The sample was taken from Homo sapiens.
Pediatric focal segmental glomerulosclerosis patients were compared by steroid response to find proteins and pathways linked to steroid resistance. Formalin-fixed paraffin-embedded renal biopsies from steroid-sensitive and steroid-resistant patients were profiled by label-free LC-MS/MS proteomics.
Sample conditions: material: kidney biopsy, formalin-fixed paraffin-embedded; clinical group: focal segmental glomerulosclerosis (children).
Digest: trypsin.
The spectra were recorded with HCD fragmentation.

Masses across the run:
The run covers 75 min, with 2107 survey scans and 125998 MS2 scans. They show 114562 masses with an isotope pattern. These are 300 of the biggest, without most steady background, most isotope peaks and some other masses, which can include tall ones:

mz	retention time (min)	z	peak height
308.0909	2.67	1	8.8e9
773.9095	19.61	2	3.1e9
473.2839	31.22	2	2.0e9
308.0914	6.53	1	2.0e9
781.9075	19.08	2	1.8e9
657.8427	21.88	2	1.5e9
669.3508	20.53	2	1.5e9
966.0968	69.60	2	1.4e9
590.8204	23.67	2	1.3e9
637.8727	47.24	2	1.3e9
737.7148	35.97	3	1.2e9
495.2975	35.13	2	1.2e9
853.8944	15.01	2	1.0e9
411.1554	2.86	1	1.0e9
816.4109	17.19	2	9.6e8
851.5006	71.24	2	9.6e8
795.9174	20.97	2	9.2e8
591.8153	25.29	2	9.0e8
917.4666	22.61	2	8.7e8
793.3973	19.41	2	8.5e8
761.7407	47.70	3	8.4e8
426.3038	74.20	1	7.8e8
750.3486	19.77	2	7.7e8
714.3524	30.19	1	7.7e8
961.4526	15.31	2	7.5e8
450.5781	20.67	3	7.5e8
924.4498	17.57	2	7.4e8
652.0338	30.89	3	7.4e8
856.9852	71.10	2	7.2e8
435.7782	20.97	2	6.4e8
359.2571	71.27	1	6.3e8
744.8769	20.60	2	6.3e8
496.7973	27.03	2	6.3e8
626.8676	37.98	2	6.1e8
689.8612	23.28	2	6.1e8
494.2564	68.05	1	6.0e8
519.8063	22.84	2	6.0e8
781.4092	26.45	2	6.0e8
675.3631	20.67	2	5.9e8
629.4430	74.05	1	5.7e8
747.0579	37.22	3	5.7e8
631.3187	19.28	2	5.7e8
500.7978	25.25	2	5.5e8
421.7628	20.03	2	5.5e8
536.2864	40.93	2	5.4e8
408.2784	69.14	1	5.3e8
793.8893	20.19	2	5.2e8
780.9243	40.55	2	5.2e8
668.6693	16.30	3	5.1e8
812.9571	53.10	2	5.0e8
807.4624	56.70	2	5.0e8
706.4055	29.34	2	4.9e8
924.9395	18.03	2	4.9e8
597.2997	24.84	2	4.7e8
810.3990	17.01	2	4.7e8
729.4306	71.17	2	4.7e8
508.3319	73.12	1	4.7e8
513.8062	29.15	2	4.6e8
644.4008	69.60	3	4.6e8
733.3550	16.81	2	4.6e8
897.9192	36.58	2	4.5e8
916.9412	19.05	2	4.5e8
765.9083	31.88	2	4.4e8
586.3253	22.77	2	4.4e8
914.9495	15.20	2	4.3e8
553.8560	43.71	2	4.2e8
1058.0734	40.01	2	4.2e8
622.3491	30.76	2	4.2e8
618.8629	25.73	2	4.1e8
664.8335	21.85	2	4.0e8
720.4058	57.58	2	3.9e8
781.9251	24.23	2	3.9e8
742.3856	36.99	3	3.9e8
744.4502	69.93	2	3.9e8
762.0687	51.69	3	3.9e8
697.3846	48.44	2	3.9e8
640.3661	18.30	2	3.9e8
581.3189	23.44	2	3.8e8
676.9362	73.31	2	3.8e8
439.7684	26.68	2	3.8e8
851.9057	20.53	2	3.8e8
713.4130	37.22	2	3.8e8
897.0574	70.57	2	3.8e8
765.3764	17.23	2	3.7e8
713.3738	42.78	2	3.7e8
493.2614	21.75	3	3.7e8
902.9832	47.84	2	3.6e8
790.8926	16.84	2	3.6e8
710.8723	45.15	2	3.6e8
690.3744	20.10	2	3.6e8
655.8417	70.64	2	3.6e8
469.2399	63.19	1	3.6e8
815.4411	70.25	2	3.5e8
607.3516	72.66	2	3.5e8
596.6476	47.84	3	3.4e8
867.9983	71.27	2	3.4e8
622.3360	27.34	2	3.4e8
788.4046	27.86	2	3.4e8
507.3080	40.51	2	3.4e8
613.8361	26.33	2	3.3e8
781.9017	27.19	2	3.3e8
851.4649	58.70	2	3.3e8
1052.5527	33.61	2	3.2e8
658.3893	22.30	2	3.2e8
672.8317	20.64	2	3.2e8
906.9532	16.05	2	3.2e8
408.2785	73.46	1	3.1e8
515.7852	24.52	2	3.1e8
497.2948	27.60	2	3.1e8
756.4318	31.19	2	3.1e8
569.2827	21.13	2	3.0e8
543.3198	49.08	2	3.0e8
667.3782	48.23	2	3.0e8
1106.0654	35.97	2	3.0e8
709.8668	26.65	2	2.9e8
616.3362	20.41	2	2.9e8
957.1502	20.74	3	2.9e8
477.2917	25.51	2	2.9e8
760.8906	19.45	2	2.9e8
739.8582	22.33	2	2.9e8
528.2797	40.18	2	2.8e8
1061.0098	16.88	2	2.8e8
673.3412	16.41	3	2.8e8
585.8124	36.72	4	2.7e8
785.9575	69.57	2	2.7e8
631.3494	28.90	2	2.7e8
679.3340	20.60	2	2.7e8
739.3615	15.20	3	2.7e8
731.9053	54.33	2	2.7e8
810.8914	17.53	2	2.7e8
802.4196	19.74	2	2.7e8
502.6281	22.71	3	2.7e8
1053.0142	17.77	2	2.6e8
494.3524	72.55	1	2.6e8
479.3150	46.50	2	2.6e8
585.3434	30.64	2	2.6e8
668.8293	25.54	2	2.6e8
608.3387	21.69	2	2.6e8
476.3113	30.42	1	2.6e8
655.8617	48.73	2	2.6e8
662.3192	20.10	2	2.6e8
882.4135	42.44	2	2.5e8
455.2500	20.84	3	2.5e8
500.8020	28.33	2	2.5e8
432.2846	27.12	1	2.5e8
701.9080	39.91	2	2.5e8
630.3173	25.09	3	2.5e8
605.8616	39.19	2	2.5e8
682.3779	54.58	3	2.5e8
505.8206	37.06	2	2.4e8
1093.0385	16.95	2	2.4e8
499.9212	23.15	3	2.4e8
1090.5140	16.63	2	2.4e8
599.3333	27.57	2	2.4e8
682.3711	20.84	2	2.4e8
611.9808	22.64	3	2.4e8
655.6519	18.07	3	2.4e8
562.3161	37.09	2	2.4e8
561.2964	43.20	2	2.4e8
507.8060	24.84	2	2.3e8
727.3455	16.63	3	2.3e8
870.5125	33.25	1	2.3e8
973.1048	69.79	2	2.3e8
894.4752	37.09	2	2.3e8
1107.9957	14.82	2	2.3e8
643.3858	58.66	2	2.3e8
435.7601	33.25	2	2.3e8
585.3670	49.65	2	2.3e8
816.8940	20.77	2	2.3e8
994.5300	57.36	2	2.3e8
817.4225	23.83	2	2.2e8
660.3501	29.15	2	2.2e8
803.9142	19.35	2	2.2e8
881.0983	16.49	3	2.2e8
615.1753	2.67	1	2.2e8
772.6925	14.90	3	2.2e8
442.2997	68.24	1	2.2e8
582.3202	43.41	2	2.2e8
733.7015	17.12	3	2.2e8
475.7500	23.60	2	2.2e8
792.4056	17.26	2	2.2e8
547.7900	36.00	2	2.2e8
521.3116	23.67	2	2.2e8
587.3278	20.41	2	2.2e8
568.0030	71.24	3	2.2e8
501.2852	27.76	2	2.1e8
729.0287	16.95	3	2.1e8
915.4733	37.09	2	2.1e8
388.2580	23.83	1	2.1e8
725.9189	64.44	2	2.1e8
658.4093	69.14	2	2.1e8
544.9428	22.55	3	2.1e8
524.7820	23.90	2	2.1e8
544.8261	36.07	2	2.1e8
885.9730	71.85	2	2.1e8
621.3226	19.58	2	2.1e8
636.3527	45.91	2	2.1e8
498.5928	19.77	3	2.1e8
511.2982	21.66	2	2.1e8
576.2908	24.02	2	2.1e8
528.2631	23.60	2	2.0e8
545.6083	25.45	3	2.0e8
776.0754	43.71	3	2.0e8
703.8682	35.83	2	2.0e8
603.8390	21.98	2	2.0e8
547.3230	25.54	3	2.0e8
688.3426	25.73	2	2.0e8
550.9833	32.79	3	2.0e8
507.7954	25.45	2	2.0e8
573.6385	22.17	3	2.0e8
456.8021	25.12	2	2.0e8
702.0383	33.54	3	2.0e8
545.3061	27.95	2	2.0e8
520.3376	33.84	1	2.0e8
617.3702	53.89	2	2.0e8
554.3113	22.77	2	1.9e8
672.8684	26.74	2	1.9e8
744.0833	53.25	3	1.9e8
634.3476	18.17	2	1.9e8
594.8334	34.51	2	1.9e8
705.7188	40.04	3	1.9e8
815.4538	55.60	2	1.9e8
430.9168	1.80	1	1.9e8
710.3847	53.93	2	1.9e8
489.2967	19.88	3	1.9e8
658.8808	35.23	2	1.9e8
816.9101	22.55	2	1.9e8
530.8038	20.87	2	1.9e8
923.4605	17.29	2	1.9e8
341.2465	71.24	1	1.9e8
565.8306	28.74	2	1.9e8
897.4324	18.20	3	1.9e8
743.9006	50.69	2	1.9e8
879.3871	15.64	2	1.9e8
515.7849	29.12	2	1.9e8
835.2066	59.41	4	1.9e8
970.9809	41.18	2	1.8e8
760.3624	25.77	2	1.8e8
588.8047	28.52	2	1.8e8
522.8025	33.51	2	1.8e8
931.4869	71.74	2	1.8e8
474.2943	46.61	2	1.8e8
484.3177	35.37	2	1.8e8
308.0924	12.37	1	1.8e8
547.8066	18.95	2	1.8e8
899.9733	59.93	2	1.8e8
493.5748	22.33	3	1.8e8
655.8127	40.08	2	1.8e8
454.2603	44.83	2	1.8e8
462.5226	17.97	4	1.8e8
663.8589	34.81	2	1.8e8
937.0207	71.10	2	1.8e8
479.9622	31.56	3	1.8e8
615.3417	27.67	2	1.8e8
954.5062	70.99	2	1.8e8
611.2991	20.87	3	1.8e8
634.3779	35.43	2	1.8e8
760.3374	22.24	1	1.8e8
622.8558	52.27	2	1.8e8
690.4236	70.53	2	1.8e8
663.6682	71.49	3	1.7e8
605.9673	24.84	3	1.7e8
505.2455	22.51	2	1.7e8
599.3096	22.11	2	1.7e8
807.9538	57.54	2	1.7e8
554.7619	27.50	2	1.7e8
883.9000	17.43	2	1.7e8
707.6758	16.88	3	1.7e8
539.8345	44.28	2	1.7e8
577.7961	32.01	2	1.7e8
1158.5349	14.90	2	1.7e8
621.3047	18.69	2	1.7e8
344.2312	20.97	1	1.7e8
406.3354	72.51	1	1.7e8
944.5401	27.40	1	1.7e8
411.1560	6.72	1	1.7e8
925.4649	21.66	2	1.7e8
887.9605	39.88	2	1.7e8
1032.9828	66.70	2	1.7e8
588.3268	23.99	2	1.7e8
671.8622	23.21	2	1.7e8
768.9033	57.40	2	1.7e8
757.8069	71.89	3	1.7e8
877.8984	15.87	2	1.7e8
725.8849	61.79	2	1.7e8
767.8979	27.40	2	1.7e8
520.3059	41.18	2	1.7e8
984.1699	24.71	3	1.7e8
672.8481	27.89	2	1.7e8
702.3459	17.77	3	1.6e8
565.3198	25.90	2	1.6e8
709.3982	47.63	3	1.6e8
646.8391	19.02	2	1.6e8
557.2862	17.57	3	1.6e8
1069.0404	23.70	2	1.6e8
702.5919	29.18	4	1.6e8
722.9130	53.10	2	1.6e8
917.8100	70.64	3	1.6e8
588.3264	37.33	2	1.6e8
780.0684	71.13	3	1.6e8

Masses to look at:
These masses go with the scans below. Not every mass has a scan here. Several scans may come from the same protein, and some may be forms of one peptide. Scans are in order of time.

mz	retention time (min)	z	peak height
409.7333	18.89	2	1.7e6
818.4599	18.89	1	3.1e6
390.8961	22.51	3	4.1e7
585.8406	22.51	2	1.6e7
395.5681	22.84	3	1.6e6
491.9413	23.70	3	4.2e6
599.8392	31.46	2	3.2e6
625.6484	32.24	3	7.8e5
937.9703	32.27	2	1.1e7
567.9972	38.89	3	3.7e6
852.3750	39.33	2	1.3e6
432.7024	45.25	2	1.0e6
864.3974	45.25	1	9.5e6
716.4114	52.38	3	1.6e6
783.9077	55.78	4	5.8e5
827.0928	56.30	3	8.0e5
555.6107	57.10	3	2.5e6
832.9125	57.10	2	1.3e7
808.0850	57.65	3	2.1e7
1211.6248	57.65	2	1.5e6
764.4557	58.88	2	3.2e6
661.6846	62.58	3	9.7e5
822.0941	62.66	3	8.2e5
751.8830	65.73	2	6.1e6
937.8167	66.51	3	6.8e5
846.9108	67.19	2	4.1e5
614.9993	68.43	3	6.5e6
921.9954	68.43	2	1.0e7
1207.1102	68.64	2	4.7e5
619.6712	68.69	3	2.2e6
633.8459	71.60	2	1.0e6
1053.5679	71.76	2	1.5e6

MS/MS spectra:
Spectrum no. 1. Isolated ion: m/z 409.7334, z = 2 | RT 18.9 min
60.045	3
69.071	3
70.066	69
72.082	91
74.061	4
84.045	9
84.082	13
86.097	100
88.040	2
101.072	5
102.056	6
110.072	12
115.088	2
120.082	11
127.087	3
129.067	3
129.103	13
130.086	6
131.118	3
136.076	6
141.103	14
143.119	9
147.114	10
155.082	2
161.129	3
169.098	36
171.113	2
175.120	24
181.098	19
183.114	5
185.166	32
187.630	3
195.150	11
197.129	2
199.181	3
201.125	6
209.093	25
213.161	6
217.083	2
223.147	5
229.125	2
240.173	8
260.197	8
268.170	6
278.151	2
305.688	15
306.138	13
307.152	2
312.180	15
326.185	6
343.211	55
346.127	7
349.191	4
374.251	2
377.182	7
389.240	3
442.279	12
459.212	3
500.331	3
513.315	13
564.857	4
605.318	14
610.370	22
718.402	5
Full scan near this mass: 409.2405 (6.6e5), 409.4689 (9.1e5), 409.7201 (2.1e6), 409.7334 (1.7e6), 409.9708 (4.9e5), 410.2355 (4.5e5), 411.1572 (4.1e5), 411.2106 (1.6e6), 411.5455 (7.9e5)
Peptide: [-17.0265]-QPPAVPAR (0.99)
Peaks accounted for:
175.120  y(1)+
343.211  y(3)+
442.279  y(4)+
513.315  y(5)+
610.370  y(6)+
305.688  y(6)++
209.093  b(2)+
377.182  b(4)+
326.185  y(3)-NH3+
84.045  a(1)+
181.098  a(2)+
278.151  a(3)+
349.191  a(4)+
141.103  internal PA-CO
143.119  internal AV-CO
169.098  internal PA
171.113  internal AV
197.129  internal VP
70.066  imm P
72.082  imm V
101.072  imm Q

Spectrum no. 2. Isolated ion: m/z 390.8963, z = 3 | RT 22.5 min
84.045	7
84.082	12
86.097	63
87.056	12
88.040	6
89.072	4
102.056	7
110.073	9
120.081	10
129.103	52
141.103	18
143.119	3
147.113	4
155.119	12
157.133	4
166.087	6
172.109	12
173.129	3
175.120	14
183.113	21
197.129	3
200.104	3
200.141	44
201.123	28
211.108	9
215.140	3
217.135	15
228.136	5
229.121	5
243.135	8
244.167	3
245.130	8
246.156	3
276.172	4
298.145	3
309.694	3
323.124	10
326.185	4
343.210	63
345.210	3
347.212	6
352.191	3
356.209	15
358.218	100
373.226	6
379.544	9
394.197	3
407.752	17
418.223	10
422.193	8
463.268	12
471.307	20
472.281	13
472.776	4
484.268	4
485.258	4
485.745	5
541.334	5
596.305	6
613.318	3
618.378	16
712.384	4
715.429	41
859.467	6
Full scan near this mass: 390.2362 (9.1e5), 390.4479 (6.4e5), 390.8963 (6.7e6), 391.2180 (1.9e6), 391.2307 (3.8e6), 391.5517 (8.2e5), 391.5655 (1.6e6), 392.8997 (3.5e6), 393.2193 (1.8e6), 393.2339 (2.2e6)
Peptide: NIEVPFKPAR (0.99)
Peaks accounted for:
175.120  y(1)+
246.156  y(2)+
343.210  y(3)+
172.109  y(3)++
471.307  y(4)+
618.378  y(5)+
309.694  y(5)++
715.429  y(6)+
358.218  y(6)++
407.752  y(7)++
472.281  y(8)++
228.136  b(2)+
463.268  b(8)++
326.185  y(3)-NH3+
211.108  b(2)-NH3+
87.056  a(1)+
200.141  a(2)+
197.129  internal VP
201.123  internal EV-CO
215.140  internal IE-CO
217.135  internal PF-CO
229.121  internal EV
243.135  internal IE
245.130  internal PF
276.172  internal FK
373.226  internal PFK
84.045  imm E-H2O
84.082  imm K-NH3
86.097  imm L/I
102.056  imm E
120.081  imm F

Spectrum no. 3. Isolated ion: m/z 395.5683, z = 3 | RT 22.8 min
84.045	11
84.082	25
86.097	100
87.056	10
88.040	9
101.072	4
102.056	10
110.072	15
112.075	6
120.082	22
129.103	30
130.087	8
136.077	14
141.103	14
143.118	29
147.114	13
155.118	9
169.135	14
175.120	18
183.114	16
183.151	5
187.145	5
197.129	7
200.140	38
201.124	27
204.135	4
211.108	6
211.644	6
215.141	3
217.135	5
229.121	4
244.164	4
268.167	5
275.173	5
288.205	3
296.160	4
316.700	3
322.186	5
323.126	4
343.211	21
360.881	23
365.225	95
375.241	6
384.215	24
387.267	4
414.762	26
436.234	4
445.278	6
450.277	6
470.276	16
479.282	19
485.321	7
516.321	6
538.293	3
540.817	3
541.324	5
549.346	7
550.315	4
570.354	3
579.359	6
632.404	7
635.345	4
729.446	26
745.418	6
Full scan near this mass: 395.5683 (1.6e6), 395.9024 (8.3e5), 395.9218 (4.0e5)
Compared with scan 2, this peptide measures about 14.02 Da heavier. Recurring here: scan 2's y(1)+ and y(3)+. Shifted by that mass, divided by the ion's charge: that scan's b(8)++ to 470.276, y(4)+ to 485.321, y(5)++ to 316.700, y(6)+ to 729.446, y(6)++ to 365.225.
Peptide: NIEVPFK[+14.0157]PAR (0.90)
Peaks accounted for:
175.120  y(1)+
343.211  y(3)+
485.321  y(4)+
316.700  y(5)++
729.446  y(6)+
365.225  y(6)++
414.762  y(7)++
479.282  y(8)++
470.276  b(8)++
211.108  b(2)-NH3+
87.056  a(1)+
200.140  a(2)+
169.135  internal VP-CO
197.129  internal VP
201.124  internal EV-CO
229.121  internal EV
84.045  imm E-H2O
86.097  imm L/I
102.056  imm E
120.082  imm F

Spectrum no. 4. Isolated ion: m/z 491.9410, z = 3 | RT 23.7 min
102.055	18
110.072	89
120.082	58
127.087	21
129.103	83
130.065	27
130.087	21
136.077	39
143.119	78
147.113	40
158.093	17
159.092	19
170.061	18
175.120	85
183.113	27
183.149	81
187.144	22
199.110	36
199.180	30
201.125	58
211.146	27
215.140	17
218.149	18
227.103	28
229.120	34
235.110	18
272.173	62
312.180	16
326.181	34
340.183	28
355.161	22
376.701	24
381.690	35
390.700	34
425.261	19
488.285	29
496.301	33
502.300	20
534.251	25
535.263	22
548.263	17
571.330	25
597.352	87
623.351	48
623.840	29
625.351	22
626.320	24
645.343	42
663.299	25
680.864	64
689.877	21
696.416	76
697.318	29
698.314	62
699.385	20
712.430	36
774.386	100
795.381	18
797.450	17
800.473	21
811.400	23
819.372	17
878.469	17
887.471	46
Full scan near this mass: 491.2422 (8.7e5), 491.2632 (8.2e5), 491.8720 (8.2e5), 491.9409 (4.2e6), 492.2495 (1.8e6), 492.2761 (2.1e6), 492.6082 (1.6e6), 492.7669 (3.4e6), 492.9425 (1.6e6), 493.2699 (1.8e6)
Peptide: no reliable match

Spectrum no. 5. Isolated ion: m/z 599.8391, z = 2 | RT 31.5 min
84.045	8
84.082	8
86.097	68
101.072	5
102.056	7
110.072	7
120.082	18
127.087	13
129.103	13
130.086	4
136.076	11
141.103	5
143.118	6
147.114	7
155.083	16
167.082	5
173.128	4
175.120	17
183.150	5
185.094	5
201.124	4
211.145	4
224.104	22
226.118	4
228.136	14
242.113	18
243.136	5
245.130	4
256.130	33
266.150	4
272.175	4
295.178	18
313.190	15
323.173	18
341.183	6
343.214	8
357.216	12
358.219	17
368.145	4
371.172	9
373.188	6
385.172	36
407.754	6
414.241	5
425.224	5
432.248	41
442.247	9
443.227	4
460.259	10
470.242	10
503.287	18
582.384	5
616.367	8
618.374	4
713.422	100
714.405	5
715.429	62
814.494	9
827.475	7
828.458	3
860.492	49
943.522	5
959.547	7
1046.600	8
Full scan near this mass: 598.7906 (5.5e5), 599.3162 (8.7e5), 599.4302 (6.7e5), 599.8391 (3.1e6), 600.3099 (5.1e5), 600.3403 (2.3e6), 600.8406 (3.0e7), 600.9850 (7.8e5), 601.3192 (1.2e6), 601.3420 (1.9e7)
Relative to scan 2, the neutral mass is about 28.00 Da heavier. The peaks in common include scan 2's y(1)+, y(3)+, y(5)+, y(6)+, y(6)++ and y(7)++. Moved by the same mass: that scan's b(2)+ to 256.130.
Peptide: [+27.9949]-NIEVPFKPAR (0.70)
Peaks accounted for:
175.120  y(1)+
343.214  y(3)+
618.374  y(5)+
715.429  y(6)+
358.219  y(6)++
814.494  y(7)+
407.754  y(7)++
943.522  y(8)+
256.130  b(2)+
385.172  b(3)+
368.145  b(3)-NH3+
228.136  a(2)+
84.045  imm E-H2O
84.082  imm K-NH3
86.097  imm L/I
102.056  imm E
120.082  imm F

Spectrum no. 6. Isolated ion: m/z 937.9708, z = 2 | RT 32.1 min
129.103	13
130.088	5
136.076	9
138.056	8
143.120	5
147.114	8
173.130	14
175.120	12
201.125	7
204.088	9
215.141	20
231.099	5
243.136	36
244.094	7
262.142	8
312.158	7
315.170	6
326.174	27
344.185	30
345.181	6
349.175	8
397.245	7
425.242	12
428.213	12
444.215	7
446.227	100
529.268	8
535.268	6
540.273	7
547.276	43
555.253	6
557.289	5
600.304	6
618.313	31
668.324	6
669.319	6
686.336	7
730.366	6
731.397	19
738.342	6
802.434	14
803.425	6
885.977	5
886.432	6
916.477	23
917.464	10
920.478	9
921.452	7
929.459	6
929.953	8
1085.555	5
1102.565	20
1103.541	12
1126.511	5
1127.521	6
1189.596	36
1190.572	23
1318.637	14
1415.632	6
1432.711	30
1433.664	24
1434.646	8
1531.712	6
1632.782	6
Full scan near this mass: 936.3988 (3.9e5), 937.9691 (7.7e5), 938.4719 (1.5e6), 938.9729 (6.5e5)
Peptide: IETVNESWNALATPSDK (0.99)
Peaks accounted for:
147.114  y(1)+
262.142  y(2)+
349.175  y(3)+
446.227  y(4)+
547.276  y(5)+
618.313  y(6)+
731.397  y(7)+
802.434  y(8)+
916.477  y(9)+
1102.565  y(10)+
1189.596  y(11)+
1318.637  y(12)+
1632.782  y(15)+
243.136  b(2)+
344.185  b(3)+
557.289  b(5)+
686.336  b(6)+
129.103  y(1)-H2O+
130.088  y(1)-NH3+
428.213  y(4)-H2O+
529.268  y(5)-H2O+
600.304  y(6)-H2O+
1415.632  y(13)-NH3+
326.174  b(3)-H2O+
425.242  b(4)-H2O+
540.273  b(5)-NH3+
668.324  b(6)-H2O+
669.319  b(6)-NH3+
1126.511  b(10)-H2O+
1127.521  b(10)-NH3+
215.141  a(2)+
929.459  prec-NH3++
173.130  internal TV-CO
201.125  internal TV
231.099  internal ET
244.094  internal NE
315.170  internal TVN
444.215  internal ETVN
929.953  prec-NH3++ iso1

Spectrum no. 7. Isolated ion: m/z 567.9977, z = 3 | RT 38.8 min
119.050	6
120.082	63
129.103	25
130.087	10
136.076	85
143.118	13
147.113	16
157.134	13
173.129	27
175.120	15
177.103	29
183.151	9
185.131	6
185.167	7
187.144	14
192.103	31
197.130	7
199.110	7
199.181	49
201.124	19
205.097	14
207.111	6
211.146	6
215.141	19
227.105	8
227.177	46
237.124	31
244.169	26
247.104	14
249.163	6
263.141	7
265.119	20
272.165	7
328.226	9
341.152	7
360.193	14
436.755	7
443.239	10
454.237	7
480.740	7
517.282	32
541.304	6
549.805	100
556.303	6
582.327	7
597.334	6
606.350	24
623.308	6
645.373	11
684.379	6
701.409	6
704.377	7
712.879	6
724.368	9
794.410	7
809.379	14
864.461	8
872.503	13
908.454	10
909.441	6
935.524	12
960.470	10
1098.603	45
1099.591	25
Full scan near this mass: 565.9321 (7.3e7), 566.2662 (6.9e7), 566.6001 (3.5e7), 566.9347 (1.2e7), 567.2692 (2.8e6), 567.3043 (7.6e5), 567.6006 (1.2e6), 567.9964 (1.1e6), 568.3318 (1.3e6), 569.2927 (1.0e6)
Peptide: none found

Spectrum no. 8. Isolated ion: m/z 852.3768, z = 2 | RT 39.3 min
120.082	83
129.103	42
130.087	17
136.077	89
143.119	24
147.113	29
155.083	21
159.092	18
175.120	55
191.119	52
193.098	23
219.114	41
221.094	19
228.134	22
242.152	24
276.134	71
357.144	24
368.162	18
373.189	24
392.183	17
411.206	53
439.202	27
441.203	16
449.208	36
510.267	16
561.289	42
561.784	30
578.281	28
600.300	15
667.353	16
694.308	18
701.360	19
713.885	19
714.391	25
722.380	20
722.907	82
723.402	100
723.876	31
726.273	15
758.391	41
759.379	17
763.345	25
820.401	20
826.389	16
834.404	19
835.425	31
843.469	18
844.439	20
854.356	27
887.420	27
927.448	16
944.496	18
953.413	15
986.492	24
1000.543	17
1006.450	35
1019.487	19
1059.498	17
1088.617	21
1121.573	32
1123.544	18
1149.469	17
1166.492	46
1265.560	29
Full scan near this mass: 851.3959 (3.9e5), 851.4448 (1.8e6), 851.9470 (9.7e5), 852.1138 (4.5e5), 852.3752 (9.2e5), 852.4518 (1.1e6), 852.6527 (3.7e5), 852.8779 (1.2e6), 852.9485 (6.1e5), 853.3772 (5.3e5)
Peptide: AFGYVC[+57.0215]GGEGQHQFF (0.75)
Peaks accounted for:
578.281  y(4)+
763.345  y(6)+
1006.450  y(9)+
1166.492  y(10)+
1265.560  y(11)+
219.114  b(2)+
276.134  b(3)+
439.202  b(4)+
1149.469  y(10)-NH3+
191.119  a(2)+
411.206  a(4)+
368.162  internal FGY
120.082  imm F
136.077  imm Y

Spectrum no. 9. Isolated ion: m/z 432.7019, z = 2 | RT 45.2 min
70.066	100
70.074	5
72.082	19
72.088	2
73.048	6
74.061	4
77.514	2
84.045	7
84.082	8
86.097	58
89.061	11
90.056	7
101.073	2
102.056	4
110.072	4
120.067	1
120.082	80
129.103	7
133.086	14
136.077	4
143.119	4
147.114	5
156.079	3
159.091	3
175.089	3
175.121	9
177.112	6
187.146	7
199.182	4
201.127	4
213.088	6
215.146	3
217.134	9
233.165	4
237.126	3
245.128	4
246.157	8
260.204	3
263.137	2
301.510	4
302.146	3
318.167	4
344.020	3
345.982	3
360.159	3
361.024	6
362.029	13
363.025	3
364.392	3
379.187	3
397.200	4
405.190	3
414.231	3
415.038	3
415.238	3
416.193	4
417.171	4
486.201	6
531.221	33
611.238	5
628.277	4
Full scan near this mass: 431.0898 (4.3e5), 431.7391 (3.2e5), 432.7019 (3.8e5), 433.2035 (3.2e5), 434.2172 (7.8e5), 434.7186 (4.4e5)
Peptide: DPFGNPFA (0.99)
Peaks accounted for:
90.056  y(1)+
237.126  y(2)+
213.088  b(2)+
360.159  b(3)+
417.171  b(4)+
531.221  b(5)+
628.277  b(6)+
611.238  b(6)-NH3+
217.134  internal PF-CO
245.128  internal PF
416.193  internal PFGN
70.066  imm P
120.082  imm F

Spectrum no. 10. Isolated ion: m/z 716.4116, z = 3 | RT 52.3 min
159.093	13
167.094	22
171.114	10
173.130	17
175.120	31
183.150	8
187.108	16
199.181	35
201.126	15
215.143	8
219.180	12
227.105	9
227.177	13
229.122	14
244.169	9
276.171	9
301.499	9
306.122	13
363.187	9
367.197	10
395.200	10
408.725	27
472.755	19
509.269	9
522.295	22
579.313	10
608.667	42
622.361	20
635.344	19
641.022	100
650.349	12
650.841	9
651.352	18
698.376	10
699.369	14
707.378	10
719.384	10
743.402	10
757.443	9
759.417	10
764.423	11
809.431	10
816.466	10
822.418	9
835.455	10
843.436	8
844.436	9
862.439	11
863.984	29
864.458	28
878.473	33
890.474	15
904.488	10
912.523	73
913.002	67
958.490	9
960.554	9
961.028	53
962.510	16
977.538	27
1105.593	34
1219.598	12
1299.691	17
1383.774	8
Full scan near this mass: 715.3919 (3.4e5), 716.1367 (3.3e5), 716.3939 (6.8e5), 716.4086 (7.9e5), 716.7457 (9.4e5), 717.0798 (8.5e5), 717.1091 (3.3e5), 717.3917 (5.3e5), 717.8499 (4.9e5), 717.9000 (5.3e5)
Peptide: IIPPGSGIIH[+57.0215]QVNLEYLAR (0.90)
Peaks accounted for:
175.120  y(1)+
522.295  y(4)+
651.352  y(5)+
764.423  y(6)+
878.473  y(7)+
977.538  y(8)+
1105.593  y(9)+
1299.691  y(10)+
650.349  y(10)++
835.455  y(14)++
608.667  y(16)+++
961.028  y(17)++
227.177  b(2)+
622.361  b(7)+
1383.774  b(13)+
698.376  y(11)-NH3++
199.181  a(2)+
509.269  internal PPGSGI

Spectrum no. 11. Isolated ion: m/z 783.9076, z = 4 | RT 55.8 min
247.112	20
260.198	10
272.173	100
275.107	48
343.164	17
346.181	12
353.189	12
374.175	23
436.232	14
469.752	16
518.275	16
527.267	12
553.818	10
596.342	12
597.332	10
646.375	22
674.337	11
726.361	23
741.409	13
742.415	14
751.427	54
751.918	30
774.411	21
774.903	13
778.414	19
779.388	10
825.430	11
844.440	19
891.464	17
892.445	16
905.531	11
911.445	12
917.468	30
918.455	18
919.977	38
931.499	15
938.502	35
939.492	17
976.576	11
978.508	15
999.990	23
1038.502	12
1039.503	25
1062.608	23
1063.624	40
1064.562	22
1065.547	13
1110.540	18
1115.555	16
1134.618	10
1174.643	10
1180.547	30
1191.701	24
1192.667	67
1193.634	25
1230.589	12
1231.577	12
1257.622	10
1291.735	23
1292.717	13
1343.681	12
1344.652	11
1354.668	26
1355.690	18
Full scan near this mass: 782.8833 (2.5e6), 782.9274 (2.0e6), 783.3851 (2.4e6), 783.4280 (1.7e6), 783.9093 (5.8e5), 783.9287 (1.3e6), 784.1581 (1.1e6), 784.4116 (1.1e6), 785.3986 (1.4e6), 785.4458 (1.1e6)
Peptide: LGGDPEK[+14.0157]INPVC[+57.0215]PADLVIDHSIQVDFNR (0.25) / LGGDPE[+14.0157]KINPVC[+57.0215]PADLVIDHSIQVDFNR (0.10)
The peaks do not settle the modification site.
Peaks accounted for, assuming the first:
436.232  y(3)+
891.464  y(7)+
978.508  y(8)+
1115.555  y(9)+
1230.589  y(10)+
1343.681  y(11)+
778.414  y(13)++
919.977  y(16)++
999.990  y(17)++
343.164  b(4)+
938.502  b(9)+
469.752  b(9)++
518.275  b(10)++
1134.618  b(11)+
911.445  y(16)-NH3++
779.388  prec-H2O++++
596.342  internal PEK[+14.0157]IN

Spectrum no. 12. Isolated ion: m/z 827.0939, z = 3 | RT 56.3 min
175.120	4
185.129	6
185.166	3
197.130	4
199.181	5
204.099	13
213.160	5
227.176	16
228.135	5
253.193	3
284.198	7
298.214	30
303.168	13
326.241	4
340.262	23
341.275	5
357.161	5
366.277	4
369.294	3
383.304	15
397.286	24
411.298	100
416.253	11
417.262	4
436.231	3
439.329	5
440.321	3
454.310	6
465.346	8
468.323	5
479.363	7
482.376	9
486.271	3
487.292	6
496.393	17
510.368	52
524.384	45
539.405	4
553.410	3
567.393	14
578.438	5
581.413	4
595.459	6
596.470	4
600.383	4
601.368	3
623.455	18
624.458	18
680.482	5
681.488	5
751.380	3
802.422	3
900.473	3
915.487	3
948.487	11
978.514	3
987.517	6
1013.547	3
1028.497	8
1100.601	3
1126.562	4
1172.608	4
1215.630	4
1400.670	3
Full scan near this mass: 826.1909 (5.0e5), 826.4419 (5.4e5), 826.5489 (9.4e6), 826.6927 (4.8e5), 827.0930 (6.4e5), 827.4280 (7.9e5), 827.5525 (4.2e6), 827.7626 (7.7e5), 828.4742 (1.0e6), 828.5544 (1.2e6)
Peptide: INPVC[+57.0215]PADLVIDH[+57.0215]SIQVDFNR (0.35)
Peaks accounted for:
175.120  y(1)+
436.231  y(3)+
948.487  y(16)++
1028.497  y(17)++
1126.562  y(19)++
228.135  b(2)+
751.380  b(13)++

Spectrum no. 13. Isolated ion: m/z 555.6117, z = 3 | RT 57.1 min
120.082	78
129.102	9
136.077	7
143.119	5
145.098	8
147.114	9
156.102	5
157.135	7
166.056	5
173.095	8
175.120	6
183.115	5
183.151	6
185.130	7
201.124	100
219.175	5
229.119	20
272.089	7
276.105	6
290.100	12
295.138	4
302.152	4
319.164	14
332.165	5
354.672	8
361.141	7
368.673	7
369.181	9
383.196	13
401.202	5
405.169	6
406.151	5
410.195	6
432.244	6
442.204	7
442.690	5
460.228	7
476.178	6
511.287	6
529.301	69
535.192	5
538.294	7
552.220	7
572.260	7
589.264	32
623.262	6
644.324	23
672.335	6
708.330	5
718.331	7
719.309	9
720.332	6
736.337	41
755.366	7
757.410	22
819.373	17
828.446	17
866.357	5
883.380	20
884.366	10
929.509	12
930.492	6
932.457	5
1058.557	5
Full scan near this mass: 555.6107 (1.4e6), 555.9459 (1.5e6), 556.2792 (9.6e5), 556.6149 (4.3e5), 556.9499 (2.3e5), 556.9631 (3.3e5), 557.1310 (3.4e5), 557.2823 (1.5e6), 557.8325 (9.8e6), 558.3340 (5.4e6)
Peptide: DISSDAFTALDPLGDK (0.99)
Peaks accounted for:
147.114  y(1)+
319.164  y(3)+
432.244  y(4)+
529.301  y(5)+
644.324  y(6)+
757.410  y(7)+
828.446  y(8)+
929.509  y(9)+
229.119  b(2)+
129.102  y(1)-H2O+
511.287  y(5)-H2O+
1058.557  y(10)-H2O+
201.124  a(2)+
145.098  internal TA-CO
157.135  internal AL-CO
173.095  internal TA
185.130  internal AL
272.089  internal SSD-H2O
290.100  internal SSD
383.196  internal DPLG
401.202  internal TALD
120.082  imm F

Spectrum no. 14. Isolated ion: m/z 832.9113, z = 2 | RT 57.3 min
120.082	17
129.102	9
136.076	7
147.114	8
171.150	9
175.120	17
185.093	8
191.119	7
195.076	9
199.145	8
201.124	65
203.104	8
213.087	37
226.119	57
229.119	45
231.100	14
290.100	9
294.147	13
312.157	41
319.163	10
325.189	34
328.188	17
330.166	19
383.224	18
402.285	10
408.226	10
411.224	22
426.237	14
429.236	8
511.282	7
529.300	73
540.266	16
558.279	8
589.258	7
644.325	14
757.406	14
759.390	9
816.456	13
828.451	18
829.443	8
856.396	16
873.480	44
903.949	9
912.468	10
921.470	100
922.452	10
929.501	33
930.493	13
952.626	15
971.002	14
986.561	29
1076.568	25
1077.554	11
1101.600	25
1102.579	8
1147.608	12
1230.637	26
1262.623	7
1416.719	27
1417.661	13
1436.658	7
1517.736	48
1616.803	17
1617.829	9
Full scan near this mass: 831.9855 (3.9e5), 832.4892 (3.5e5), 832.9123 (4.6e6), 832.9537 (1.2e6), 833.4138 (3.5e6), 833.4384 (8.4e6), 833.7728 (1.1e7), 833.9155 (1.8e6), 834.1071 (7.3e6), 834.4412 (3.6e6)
Same neutral mass as scan 13, at another charge and at about the same time. Recurring here: scan 13's b(2)+, y(1)+, y(3)+, y(5)+, y(6)+, y(7)+, y(8)+ and y(9)+.
Peptide: DISSDAFTALDPLGDK (0.99)
Peaks accounted for:
147.114  y(1)+
319.163  y(3)+
529.300  y(5)+
644.325  y(6)+
757.406  y(7)+
828.451  y(8)+
929.501  y(9)+
1076.568  y(10)+
1147.608  y(11)+
1262.623  y(12)+
229.119  b(2)+
589.258  b(6)+
129.102  y(1)-H2O+
912.468  y(9)-NH3+
201.124  a(2)+
290.100  internal SSD
120.082  imm F
Apparently also in the isolation window: ETVVEVPQVTWEDIGGLEDVKR/3 at m/z 833.44, with y(1)+ 175.120, b(2)+ 231.100, b(3)+ 330.166, y(3)+ 402.285, b(4)+ 429.236, b(5)+ 558.279, y(7)+ 816.456, y(8)+ 873.480, y(10)+ 1101.600, y(11)+ 1230.637, y(12)+ 1416.719

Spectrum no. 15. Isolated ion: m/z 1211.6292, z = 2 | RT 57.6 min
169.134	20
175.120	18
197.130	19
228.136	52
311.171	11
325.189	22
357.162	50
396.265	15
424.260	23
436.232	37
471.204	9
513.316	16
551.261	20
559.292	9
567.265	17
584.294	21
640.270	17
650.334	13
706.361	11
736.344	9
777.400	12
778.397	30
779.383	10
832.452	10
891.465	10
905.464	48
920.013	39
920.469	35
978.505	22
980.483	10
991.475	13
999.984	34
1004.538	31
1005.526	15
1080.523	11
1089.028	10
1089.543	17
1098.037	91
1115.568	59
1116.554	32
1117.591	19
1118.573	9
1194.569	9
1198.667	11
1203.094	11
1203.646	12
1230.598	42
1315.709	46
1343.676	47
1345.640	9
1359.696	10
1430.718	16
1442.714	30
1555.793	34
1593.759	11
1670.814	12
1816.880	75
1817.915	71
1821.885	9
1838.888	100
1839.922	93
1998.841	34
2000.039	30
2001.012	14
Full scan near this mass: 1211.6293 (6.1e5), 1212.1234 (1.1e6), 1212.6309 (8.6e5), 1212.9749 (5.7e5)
Peptide: INPVC[+57.0215]PADLVIDHSIQVDFNR (0.99)
Peaks accounted for:
175.120  y(1)+
436.232  y(3)+
551.261  y(4)+
650.334  y(5)+
778.397  y(6)+
891.465  y(7)+
978.505  y(8)+
1115.568  y(9)+
1230.598  y(10)+
1343.676  y(11)+
1442.714  y(12)+
1555.793  y(13)+
999.984  y(17)++
1098.037  y(19)++
228.136  b(2)+
325.189  b(3)+
424.260  b(4)+
584.294  b(5)+
980.483  b(9)+
1821.885  y(16)-NH3+
991.475  y(17)-NH3++
1089.028  y(19)-H2O++
1089.543  y(19)-NH3++
567.265  b(5)-NH3+
396.265  a(4)+
1203.094  prec-NH3++
169.134  internal PV-CO
197.130  internal PV
311.171  internal NPV
357.162  internal PVC[+57.0215]
471.204  internal NPVC[+57.0215]

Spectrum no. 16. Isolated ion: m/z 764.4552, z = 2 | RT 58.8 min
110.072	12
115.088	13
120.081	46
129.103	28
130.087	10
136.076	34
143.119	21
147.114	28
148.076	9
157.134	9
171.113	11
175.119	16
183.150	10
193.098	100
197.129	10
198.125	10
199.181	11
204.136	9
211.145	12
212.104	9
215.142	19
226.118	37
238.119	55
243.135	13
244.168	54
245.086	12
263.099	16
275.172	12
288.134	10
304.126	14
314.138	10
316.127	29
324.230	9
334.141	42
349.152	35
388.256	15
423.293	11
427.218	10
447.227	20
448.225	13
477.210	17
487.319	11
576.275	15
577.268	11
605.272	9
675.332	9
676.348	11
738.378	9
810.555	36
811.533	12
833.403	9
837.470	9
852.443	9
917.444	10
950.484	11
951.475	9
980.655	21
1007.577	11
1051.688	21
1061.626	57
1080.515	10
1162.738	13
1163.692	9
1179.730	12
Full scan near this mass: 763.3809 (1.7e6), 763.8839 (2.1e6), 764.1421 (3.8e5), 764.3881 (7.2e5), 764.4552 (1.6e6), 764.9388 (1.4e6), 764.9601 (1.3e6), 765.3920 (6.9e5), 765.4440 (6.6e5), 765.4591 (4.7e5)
Peptide: [+57.0215]-YQQAGLPLIVLAGK (0.75)
Peaks accounted for:
147.114  y(1)+
204.136  y(2)+
275.172  y(3)+
388.256  y(4)+
487.319  y(5)+
810.555  y(8)+
980.655  y(10)+
1051.688  y(11)+
1179.730  y(12)+
349.152  b(2)+
477.210  b(3)+
605.272  b(5)+
129.103  y(1)-H2O+
130.087  y(1)-NH3+
1162.738  y(12)-NH3+
193.098  a(1)+
324.230  internal LPL
136.076  imm Y

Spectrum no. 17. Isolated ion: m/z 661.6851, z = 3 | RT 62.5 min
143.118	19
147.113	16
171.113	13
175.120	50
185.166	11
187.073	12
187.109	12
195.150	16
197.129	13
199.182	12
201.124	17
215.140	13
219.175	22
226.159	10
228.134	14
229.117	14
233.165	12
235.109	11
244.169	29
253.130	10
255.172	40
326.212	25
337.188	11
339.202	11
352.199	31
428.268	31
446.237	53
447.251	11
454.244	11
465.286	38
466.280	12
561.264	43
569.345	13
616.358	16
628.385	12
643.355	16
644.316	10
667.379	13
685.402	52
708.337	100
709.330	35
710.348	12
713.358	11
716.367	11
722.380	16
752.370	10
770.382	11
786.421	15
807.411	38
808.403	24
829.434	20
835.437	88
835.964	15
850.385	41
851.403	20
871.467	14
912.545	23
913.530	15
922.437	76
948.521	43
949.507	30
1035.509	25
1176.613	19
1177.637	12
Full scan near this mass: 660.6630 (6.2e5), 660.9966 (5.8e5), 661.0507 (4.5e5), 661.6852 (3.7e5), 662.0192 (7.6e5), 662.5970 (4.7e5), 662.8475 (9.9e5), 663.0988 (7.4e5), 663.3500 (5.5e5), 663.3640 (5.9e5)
Peptide: TIHLPSGEILDVFDAAER (0.99)
Peaks accounted for:
175.120  y(1)+
446.237  y(4)+
561.264  y(5)+
708.337  y(6)+
807.411  y(7)+
922.437  y(8)+
1035.509  y(9)+
215.140  b(2)+
352.199  b(3)+
465.286  b(4)+
835.437  b(8)+
948.521  b(9)+
1176.613  b(11)+
197.129  b(2)-H2O+
187.073  internal GE
201.124  internal LD-CO
229.117  internal LD

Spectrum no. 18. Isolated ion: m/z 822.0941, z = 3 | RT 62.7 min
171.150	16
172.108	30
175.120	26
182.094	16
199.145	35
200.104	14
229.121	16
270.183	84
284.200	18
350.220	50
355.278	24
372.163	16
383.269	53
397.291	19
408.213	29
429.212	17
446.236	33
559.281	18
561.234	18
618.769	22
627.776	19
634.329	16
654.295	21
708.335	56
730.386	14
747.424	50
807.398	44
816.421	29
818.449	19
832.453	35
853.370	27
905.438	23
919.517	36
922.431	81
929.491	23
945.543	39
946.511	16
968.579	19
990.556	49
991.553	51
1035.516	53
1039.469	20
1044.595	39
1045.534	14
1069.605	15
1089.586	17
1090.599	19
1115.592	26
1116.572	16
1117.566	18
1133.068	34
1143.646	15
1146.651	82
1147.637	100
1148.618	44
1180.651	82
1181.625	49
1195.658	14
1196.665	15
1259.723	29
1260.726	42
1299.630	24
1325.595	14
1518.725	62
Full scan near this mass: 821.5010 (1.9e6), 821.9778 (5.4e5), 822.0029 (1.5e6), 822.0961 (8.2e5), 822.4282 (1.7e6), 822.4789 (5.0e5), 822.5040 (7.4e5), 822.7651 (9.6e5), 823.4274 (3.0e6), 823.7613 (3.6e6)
Peptide: QAPQTIH[+57.0215]LPSGEILDVFDAAER (0.35)
Peaks accounted for:
175.120  y(1)+
446.236  y(4)+
708.335  y(6)+
807.398  y(7)+
922.431  y(8)+
1035.516  y(9)+
816.421  y(15)++
1133.068  y(20)++
200.104  b(2)+
946.511  b(8)+
1045.534  b(19)++
429.212  y(4)-NH3+
182.094  b(2)-H2O+
408.213  b(7)-H2O++
929.491  b(8)-NH3+
1299.630  b(12)-NH3+
172.108  a(2)+
634.329  internal PQTIH[+57.0215]

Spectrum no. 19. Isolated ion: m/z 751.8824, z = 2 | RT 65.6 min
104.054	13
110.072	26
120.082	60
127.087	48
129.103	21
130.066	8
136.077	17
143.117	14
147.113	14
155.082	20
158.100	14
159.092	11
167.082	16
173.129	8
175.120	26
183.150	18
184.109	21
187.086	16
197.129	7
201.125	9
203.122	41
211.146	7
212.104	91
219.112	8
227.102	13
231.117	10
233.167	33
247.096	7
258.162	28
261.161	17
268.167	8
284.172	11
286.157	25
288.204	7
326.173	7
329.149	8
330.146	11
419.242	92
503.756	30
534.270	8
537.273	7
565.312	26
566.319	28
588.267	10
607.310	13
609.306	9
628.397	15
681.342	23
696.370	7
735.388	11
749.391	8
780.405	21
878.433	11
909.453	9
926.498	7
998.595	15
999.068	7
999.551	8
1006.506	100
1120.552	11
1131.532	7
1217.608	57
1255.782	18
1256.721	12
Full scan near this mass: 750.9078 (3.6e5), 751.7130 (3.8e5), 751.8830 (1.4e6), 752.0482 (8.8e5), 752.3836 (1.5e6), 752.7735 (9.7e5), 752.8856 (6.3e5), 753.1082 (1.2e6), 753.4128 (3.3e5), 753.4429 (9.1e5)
Peptide: VWPNPEVFDPFR (0.99)
Peaks accounted for:
175.120  y(1)+
419.242  y(3)+
534.270  y(4)+
681.342  y(5)+
780.405  y(6)+
909.453  y(7)+
1006.506  y(8)+
503.756  y(8)++
1120.552  y(9)+
1217.608  y(10)+
609.306  y(10)++
286.157  b(2)+
258.162  a(2)+
326.173  internal PEV
537.273  internal PNPEV
588.267  internal PEVFD
120.082  imm F
159.092  imm W

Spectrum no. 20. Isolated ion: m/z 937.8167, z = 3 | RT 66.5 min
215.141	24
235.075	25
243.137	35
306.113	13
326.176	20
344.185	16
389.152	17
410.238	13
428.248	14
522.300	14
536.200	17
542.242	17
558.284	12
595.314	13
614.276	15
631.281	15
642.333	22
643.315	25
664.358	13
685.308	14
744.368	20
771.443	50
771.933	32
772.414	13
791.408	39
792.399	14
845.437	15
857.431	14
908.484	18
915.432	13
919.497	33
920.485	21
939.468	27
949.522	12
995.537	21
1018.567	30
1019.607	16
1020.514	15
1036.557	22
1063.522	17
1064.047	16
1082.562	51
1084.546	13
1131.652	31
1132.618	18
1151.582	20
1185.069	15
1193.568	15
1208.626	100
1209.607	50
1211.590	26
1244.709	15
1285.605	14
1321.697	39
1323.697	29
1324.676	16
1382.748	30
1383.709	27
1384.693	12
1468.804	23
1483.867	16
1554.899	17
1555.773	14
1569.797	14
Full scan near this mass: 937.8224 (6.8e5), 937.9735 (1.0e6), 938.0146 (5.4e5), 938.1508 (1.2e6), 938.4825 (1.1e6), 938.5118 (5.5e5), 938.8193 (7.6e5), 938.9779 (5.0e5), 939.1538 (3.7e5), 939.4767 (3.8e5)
Peptide: no peptide assigned

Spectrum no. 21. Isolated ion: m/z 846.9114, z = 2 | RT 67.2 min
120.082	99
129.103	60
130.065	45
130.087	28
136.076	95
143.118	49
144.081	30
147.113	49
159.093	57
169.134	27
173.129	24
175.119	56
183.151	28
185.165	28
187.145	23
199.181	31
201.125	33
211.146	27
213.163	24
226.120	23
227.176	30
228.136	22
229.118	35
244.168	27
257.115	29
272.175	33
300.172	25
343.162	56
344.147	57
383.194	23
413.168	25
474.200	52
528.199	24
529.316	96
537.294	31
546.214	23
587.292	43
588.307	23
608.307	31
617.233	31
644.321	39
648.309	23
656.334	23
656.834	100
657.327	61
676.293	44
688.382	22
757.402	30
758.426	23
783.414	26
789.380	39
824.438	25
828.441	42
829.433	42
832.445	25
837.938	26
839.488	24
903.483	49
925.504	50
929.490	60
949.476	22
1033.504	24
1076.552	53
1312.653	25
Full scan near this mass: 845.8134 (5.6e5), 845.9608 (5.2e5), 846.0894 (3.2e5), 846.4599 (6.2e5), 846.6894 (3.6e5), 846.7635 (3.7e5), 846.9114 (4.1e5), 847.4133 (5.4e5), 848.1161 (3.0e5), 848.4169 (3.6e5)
Against scan 13, this peptide measures about 27.99 Da heavier. Shared peaks include that scan's y(1)+, y(6)+, y(7)+, y(8)+ and y(9)+. Shifted by that mass: that scan's b(2)+ to 257.115.
Peptide: [+27.9949]-DISSDAFTALDPLGDK (0.80)
Peaks accounted for:
147.113  y(1)+
644.321  y(6)+
757.402  y(7)+
828.441  y(8)+
929.490  y(9)+
1076.552  y(10)+
257.115  b(2)+
344.147  b(3)+
546.214  b(5)+
617.233  b(6)+
129.103  y(1)-H2O+
130.087  y(1)-NH3+
413.168  b(4)-H2O+
528.199  b(5)-H2O+
229.118  a(2)+
383.194  internal DPLG
120.082  imm F

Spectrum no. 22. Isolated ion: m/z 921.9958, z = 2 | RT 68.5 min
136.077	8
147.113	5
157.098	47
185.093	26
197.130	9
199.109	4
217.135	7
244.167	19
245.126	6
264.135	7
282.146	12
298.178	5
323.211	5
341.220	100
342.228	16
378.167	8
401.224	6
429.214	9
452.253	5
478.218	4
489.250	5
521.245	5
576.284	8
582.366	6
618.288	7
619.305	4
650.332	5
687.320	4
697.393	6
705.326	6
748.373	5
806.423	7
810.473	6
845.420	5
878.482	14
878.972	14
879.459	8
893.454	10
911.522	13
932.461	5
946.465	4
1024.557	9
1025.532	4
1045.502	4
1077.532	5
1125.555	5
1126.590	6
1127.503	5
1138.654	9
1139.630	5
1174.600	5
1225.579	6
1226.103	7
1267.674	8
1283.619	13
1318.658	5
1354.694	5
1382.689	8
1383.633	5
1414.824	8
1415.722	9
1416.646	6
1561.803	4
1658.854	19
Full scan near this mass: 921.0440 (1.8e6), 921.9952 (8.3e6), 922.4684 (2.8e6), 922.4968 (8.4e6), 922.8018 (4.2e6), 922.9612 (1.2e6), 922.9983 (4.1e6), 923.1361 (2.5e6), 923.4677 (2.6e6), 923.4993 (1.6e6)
Peptide: SPPFFENLTLDLQPPK (0.99)
Peaks accounted for:
147.113  y(1)+
244.167  y(2)+
341.220  y(3)+
582.366  y(5)+
697.393  y(6)+
810.473  y(7)+
911.522  y(8)+
1138.654  y(10)+
1267.674  y(11)+
1561.803  y(13)+
1658.854  y(14)+
878.482  y(15)++
185.093  b(2)+
282.146  b(3)+
429.214  b(4)+
576.284  b(5)+
705.326  b(6)+
932.461  b(8)+
323.211  y(3)-H2O+
452.253  y(4)-NH3+
264.135  b(3)-H2O+
687.320  b(6)-H2O+
157.098  a(2)+
489.250  internal PPFF
521.245  internal PFFE
748.373  internal PFFENL

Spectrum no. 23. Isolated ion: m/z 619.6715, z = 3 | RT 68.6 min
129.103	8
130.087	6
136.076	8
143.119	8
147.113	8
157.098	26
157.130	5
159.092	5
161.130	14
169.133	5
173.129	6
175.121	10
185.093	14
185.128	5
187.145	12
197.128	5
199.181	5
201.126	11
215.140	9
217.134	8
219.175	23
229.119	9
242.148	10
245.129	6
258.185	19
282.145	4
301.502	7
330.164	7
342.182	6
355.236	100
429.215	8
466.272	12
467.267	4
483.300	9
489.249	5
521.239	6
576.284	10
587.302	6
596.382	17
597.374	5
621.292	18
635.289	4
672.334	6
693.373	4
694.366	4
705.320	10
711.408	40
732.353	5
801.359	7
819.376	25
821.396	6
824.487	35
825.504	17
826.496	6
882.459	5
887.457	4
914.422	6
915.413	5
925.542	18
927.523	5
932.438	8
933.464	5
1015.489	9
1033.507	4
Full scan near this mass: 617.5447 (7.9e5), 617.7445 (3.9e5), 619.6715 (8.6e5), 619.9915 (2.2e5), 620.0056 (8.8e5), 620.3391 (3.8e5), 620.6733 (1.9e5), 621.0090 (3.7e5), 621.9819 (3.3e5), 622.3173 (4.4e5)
Peptide: none found

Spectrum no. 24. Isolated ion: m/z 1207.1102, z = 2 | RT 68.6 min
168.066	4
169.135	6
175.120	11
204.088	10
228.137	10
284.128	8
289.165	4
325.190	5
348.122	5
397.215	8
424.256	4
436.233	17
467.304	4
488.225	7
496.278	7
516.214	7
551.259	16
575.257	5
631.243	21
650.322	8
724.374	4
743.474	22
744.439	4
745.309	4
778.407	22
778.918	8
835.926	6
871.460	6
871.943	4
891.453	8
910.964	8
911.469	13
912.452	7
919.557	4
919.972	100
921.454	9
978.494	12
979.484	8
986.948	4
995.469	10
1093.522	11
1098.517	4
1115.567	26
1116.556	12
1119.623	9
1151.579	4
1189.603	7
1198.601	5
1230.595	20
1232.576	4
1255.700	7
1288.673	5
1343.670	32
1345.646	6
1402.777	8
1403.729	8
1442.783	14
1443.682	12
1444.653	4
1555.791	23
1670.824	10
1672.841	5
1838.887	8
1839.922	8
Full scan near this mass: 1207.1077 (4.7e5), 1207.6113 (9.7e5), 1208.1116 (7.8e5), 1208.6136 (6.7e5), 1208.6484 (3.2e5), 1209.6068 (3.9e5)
Relative to scan 15, this peptide measures about 9.04 Da lighter. Recurring here: scan 15's y(3)+, y(4)+, y(5)+, y(7)+, y(8)+, y(9)+, y(10)+ and y(11)+. Shifted by that mass, divided by the ion's charge: scan 15's b(5)+ to 575.257, y(17)++ to 995.469, y(19)++ to 1093.522.
Peptide: INPVC[+47.9847]PADLVIDHSIQVDFNR (0.90)
Peaks accounted for:
175.120  y(1)+
289.165  y(2)+
436.233  y(3)+
551.259  y(4)+
650.322  y(5)+
891.453  y(7)+
978.494  y(8)+
1115.567  y(9)+
1230.595  y(10)+
1343.670  y(11)+
778.407  y(13)++
1670.824  y(14)+
835.926  y(14)++
871.460  y(15)++
919.972  y(16)++
995.469  y(17)++
1093.522  y(19)++
228.137  b(2)+
325.190  b(3)+
424.256  b(4)+
575.257  b(5)+
1098.517  y(9)-NH3+
910.964  y(16)-H2O++
911.469  y(16)-NH3++
986.948  y(17)-NH3++
1198.601  prec-NH3++
348.122  internal PVC[+47.9847]
496.278  internal PADLV
516.214  internal PVC[+47.9847]PA
631.243  internal PVC[+47.9847]PAD

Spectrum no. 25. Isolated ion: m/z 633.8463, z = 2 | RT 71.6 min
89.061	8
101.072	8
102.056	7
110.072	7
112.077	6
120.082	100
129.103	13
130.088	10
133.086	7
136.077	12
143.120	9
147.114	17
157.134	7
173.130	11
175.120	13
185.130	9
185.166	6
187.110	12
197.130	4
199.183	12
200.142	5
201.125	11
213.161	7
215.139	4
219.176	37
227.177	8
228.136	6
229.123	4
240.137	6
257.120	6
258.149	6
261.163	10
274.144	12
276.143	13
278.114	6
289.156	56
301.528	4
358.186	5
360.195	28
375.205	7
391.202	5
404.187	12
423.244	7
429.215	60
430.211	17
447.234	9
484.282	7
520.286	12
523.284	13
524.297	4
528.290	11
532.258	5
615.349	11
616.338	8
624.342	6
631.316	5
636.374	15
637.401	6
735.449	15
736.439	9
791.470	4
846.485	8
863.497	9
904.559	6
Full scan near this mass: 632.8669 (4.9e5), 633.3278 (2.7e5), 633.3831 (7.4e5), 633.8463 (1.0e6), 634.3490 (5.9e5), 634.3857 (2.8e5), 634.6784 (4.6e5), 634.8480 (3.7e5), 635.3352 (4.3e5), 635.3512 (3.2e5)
Peptide: [+27.9949]-DLFQVIYNVK (0.80)
Peaks accounted for:
147.114  y(1)+
523.284  y(4)+
636.374  y(5)+
735.449  y(6)+
863.497  y(7)+
257.120  b(2)+
404.187  b(3)+
631.316  b(5)+
129.103  y(1)-H2O+
130.088  y(1)-NH3+
846.485  y(7)-NH3+
229.123  a(2)+
375.205  internal FQV
391.202  internal IYN
101.072  imm Q
120.082  imm F
136.077  imm Y

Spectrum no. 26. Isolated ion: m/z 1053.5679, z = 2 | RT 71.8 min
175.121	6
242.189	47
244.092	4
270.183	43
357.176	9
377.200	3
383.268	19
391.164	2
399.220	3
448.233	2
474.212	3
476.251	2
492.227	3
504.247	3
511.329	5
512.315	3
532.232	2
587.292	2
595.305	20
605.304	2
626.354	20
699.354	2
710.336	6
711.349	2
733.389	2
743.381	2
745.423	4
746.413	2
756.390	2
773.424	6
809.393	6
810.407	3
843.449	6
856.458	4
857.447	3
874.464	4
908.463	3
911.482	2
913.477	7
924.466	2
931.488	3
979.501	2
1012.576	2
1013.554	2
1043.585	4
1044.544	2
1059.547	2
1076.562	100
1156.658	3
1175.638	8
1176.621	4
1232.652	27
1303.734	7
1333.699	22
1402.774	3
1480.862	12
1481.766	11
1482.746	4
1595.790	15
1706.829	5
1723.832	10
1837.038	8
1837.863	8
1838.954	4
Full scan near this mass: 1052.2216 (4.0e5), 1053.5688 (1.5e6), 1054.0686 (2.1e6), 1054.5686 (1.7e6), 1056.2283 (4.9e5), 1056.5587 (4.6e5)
Peptide: [+57.0215]-VILQDFTGVPAVVDFAAMR (0.75)
Peaks accounted for:
175.121  y(1)+
377.200  y(3)+
448.233  y(4)+
595.305  y(5)+
710.336  y(6)+
809.393  y(7)+
908.463  y(8)+
979.501  y(9)+
1076.562  y(10)+
1175.638  y(11)+
1232.652  y(12)+
1333.699  y(13)+
1595.790  y(15)+
1723.832  y(16)+
270.183  b(2)+
383.268  b(3)+
511.329  b(4)+
626.354  b(5)+
773.424  b(6)+
874.464  b(7)+
931.488  b(8)+
1059.547  y(10)-NH3+
1706.829  y(16)-NH3+
756.390  b(6)-NH3+
856.458  b(7)-H2O+
857.447  b(7)-NH3+
913.477  b(8)-H2O+
242.189  a(2)+
745.423  a(6)+
1044.544  prec-H2O++
244.092  internal QD
357.176  internal LQD
391.164  internal QDF
504.247  internal LQDF

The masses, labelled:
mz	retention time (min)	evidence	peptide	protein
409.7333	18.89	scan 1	[-17.0265]-QPPAVPAR	DAB2
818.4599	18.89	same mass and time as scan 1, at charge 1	[-17.0265]-QPPAVPAR	DAB2
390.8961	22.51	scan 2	NIEVPFKPAR	ACO1
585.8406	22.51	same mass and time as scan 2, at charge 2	NIEVPFKPAR	ACO1
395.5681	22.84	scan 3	NIEVPFK[+14.0157]PAR	ACO1
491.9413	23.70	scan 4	no label	-
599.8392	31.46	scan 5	[+27.9949]-NIEVPFKPAR (uncertain)	ACO1, if the peptide is right
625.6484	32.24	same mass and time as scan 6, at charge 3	IETVNESWNALATPSDK	ACO1
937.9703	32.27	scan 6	IETVNESWNALATPSDK	ACO1
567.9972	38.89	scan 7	no label	-
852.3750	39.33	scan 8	AFGYVC[+57.0215]GGEGQHQFF (uncertain)	DAB2, if the peptide is right
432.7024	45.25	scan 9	DPFGNPFA	DAB2
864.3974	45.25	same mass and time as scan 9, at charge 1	DPFGNPFA	DAB2
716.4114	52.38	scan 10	IIPPGSGIIH[+57.0215]QVNLEYLAR	ACO1
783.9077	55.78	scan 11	LGGDPEK[+14.0157]INPVC[+57.0215]PADLVIDHSIQVDFNR (only a guess)	ACO1, if the peptide is right
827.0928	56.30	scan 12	INPVC[+57.0215]PADLVIDH[+57.0215]SIQVDFNR (only a guess)	ACO1, if the peptide is right
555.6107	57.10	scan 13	DISSDAFTALDPLGDK	DAB2
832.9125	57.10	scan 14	DISSDAFTALDPLGDK	DAB2
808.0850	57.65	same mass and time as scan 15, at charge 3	INPVC[+57.0215]PADLVIDHSIQVDFNR	ACO1
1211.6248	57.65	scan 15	INPVC[+57.0215]PADLVIDHSIQVDFNR	ACO1
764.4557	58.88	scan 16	[+57.0215]-YQQAGLPLIVLAGK (uncertain)	ACO1, if the peptide is right
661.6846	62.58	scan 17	TIHLPSGEILDVFDAAER	ACO1
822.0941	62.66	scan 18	QAPQTIH[+57.0215]LPSGEILDVFDAAER (only a guess)	ACO1, if the peptide is right
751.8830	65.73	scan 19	VWPNPEVFDPFR	CYP4A11
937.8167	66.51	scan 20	no label	-
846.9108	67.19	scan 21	[+27.9949]-DISSDAFTALDPLGDK (uncertain)	DAB2, if the peptide is right
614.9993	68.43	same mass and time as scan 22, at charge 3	SPPFFENLTLDLQPPK	ACO1
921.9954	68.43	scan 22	SPPFFENLTLDLQPPK	ACO1
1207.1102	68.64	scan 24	INPVC[+47.9847]PADLVIDHSIQVDFNR	ACO1
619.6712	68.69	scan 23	no label	-
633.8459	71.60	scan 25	[+27.9949]-DLFQVIYNVK (uncertain)	DAB2, if the peptide is right
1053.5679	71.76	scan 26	[+57.0215]-VILQDFTGVPAVVDFAAMR (uncertain)	ACO1, if the peptide is right

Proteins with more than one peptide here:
- Scans 1, 9, 13 and 14: 3 peptides of Disabled homolog 2 (DAB2, P98082). These scans cover residues 631-646, 662-669 and 763-770 of its 770 residues. Scans 8, 21 and 25 may belong here too.
- Scans 2, 3, 6, 10, 15, 17, 22 and 24: 6 peptides of Cytoplasmic aconitate hydratase (ACO1, P21399). These scans cover residues 73-82, 114-134, 169-187, 616-632, 645-660 and 741-758 of its 889 residues. Scans 5, 11, 12, 16, 18 and 26 may belong here too.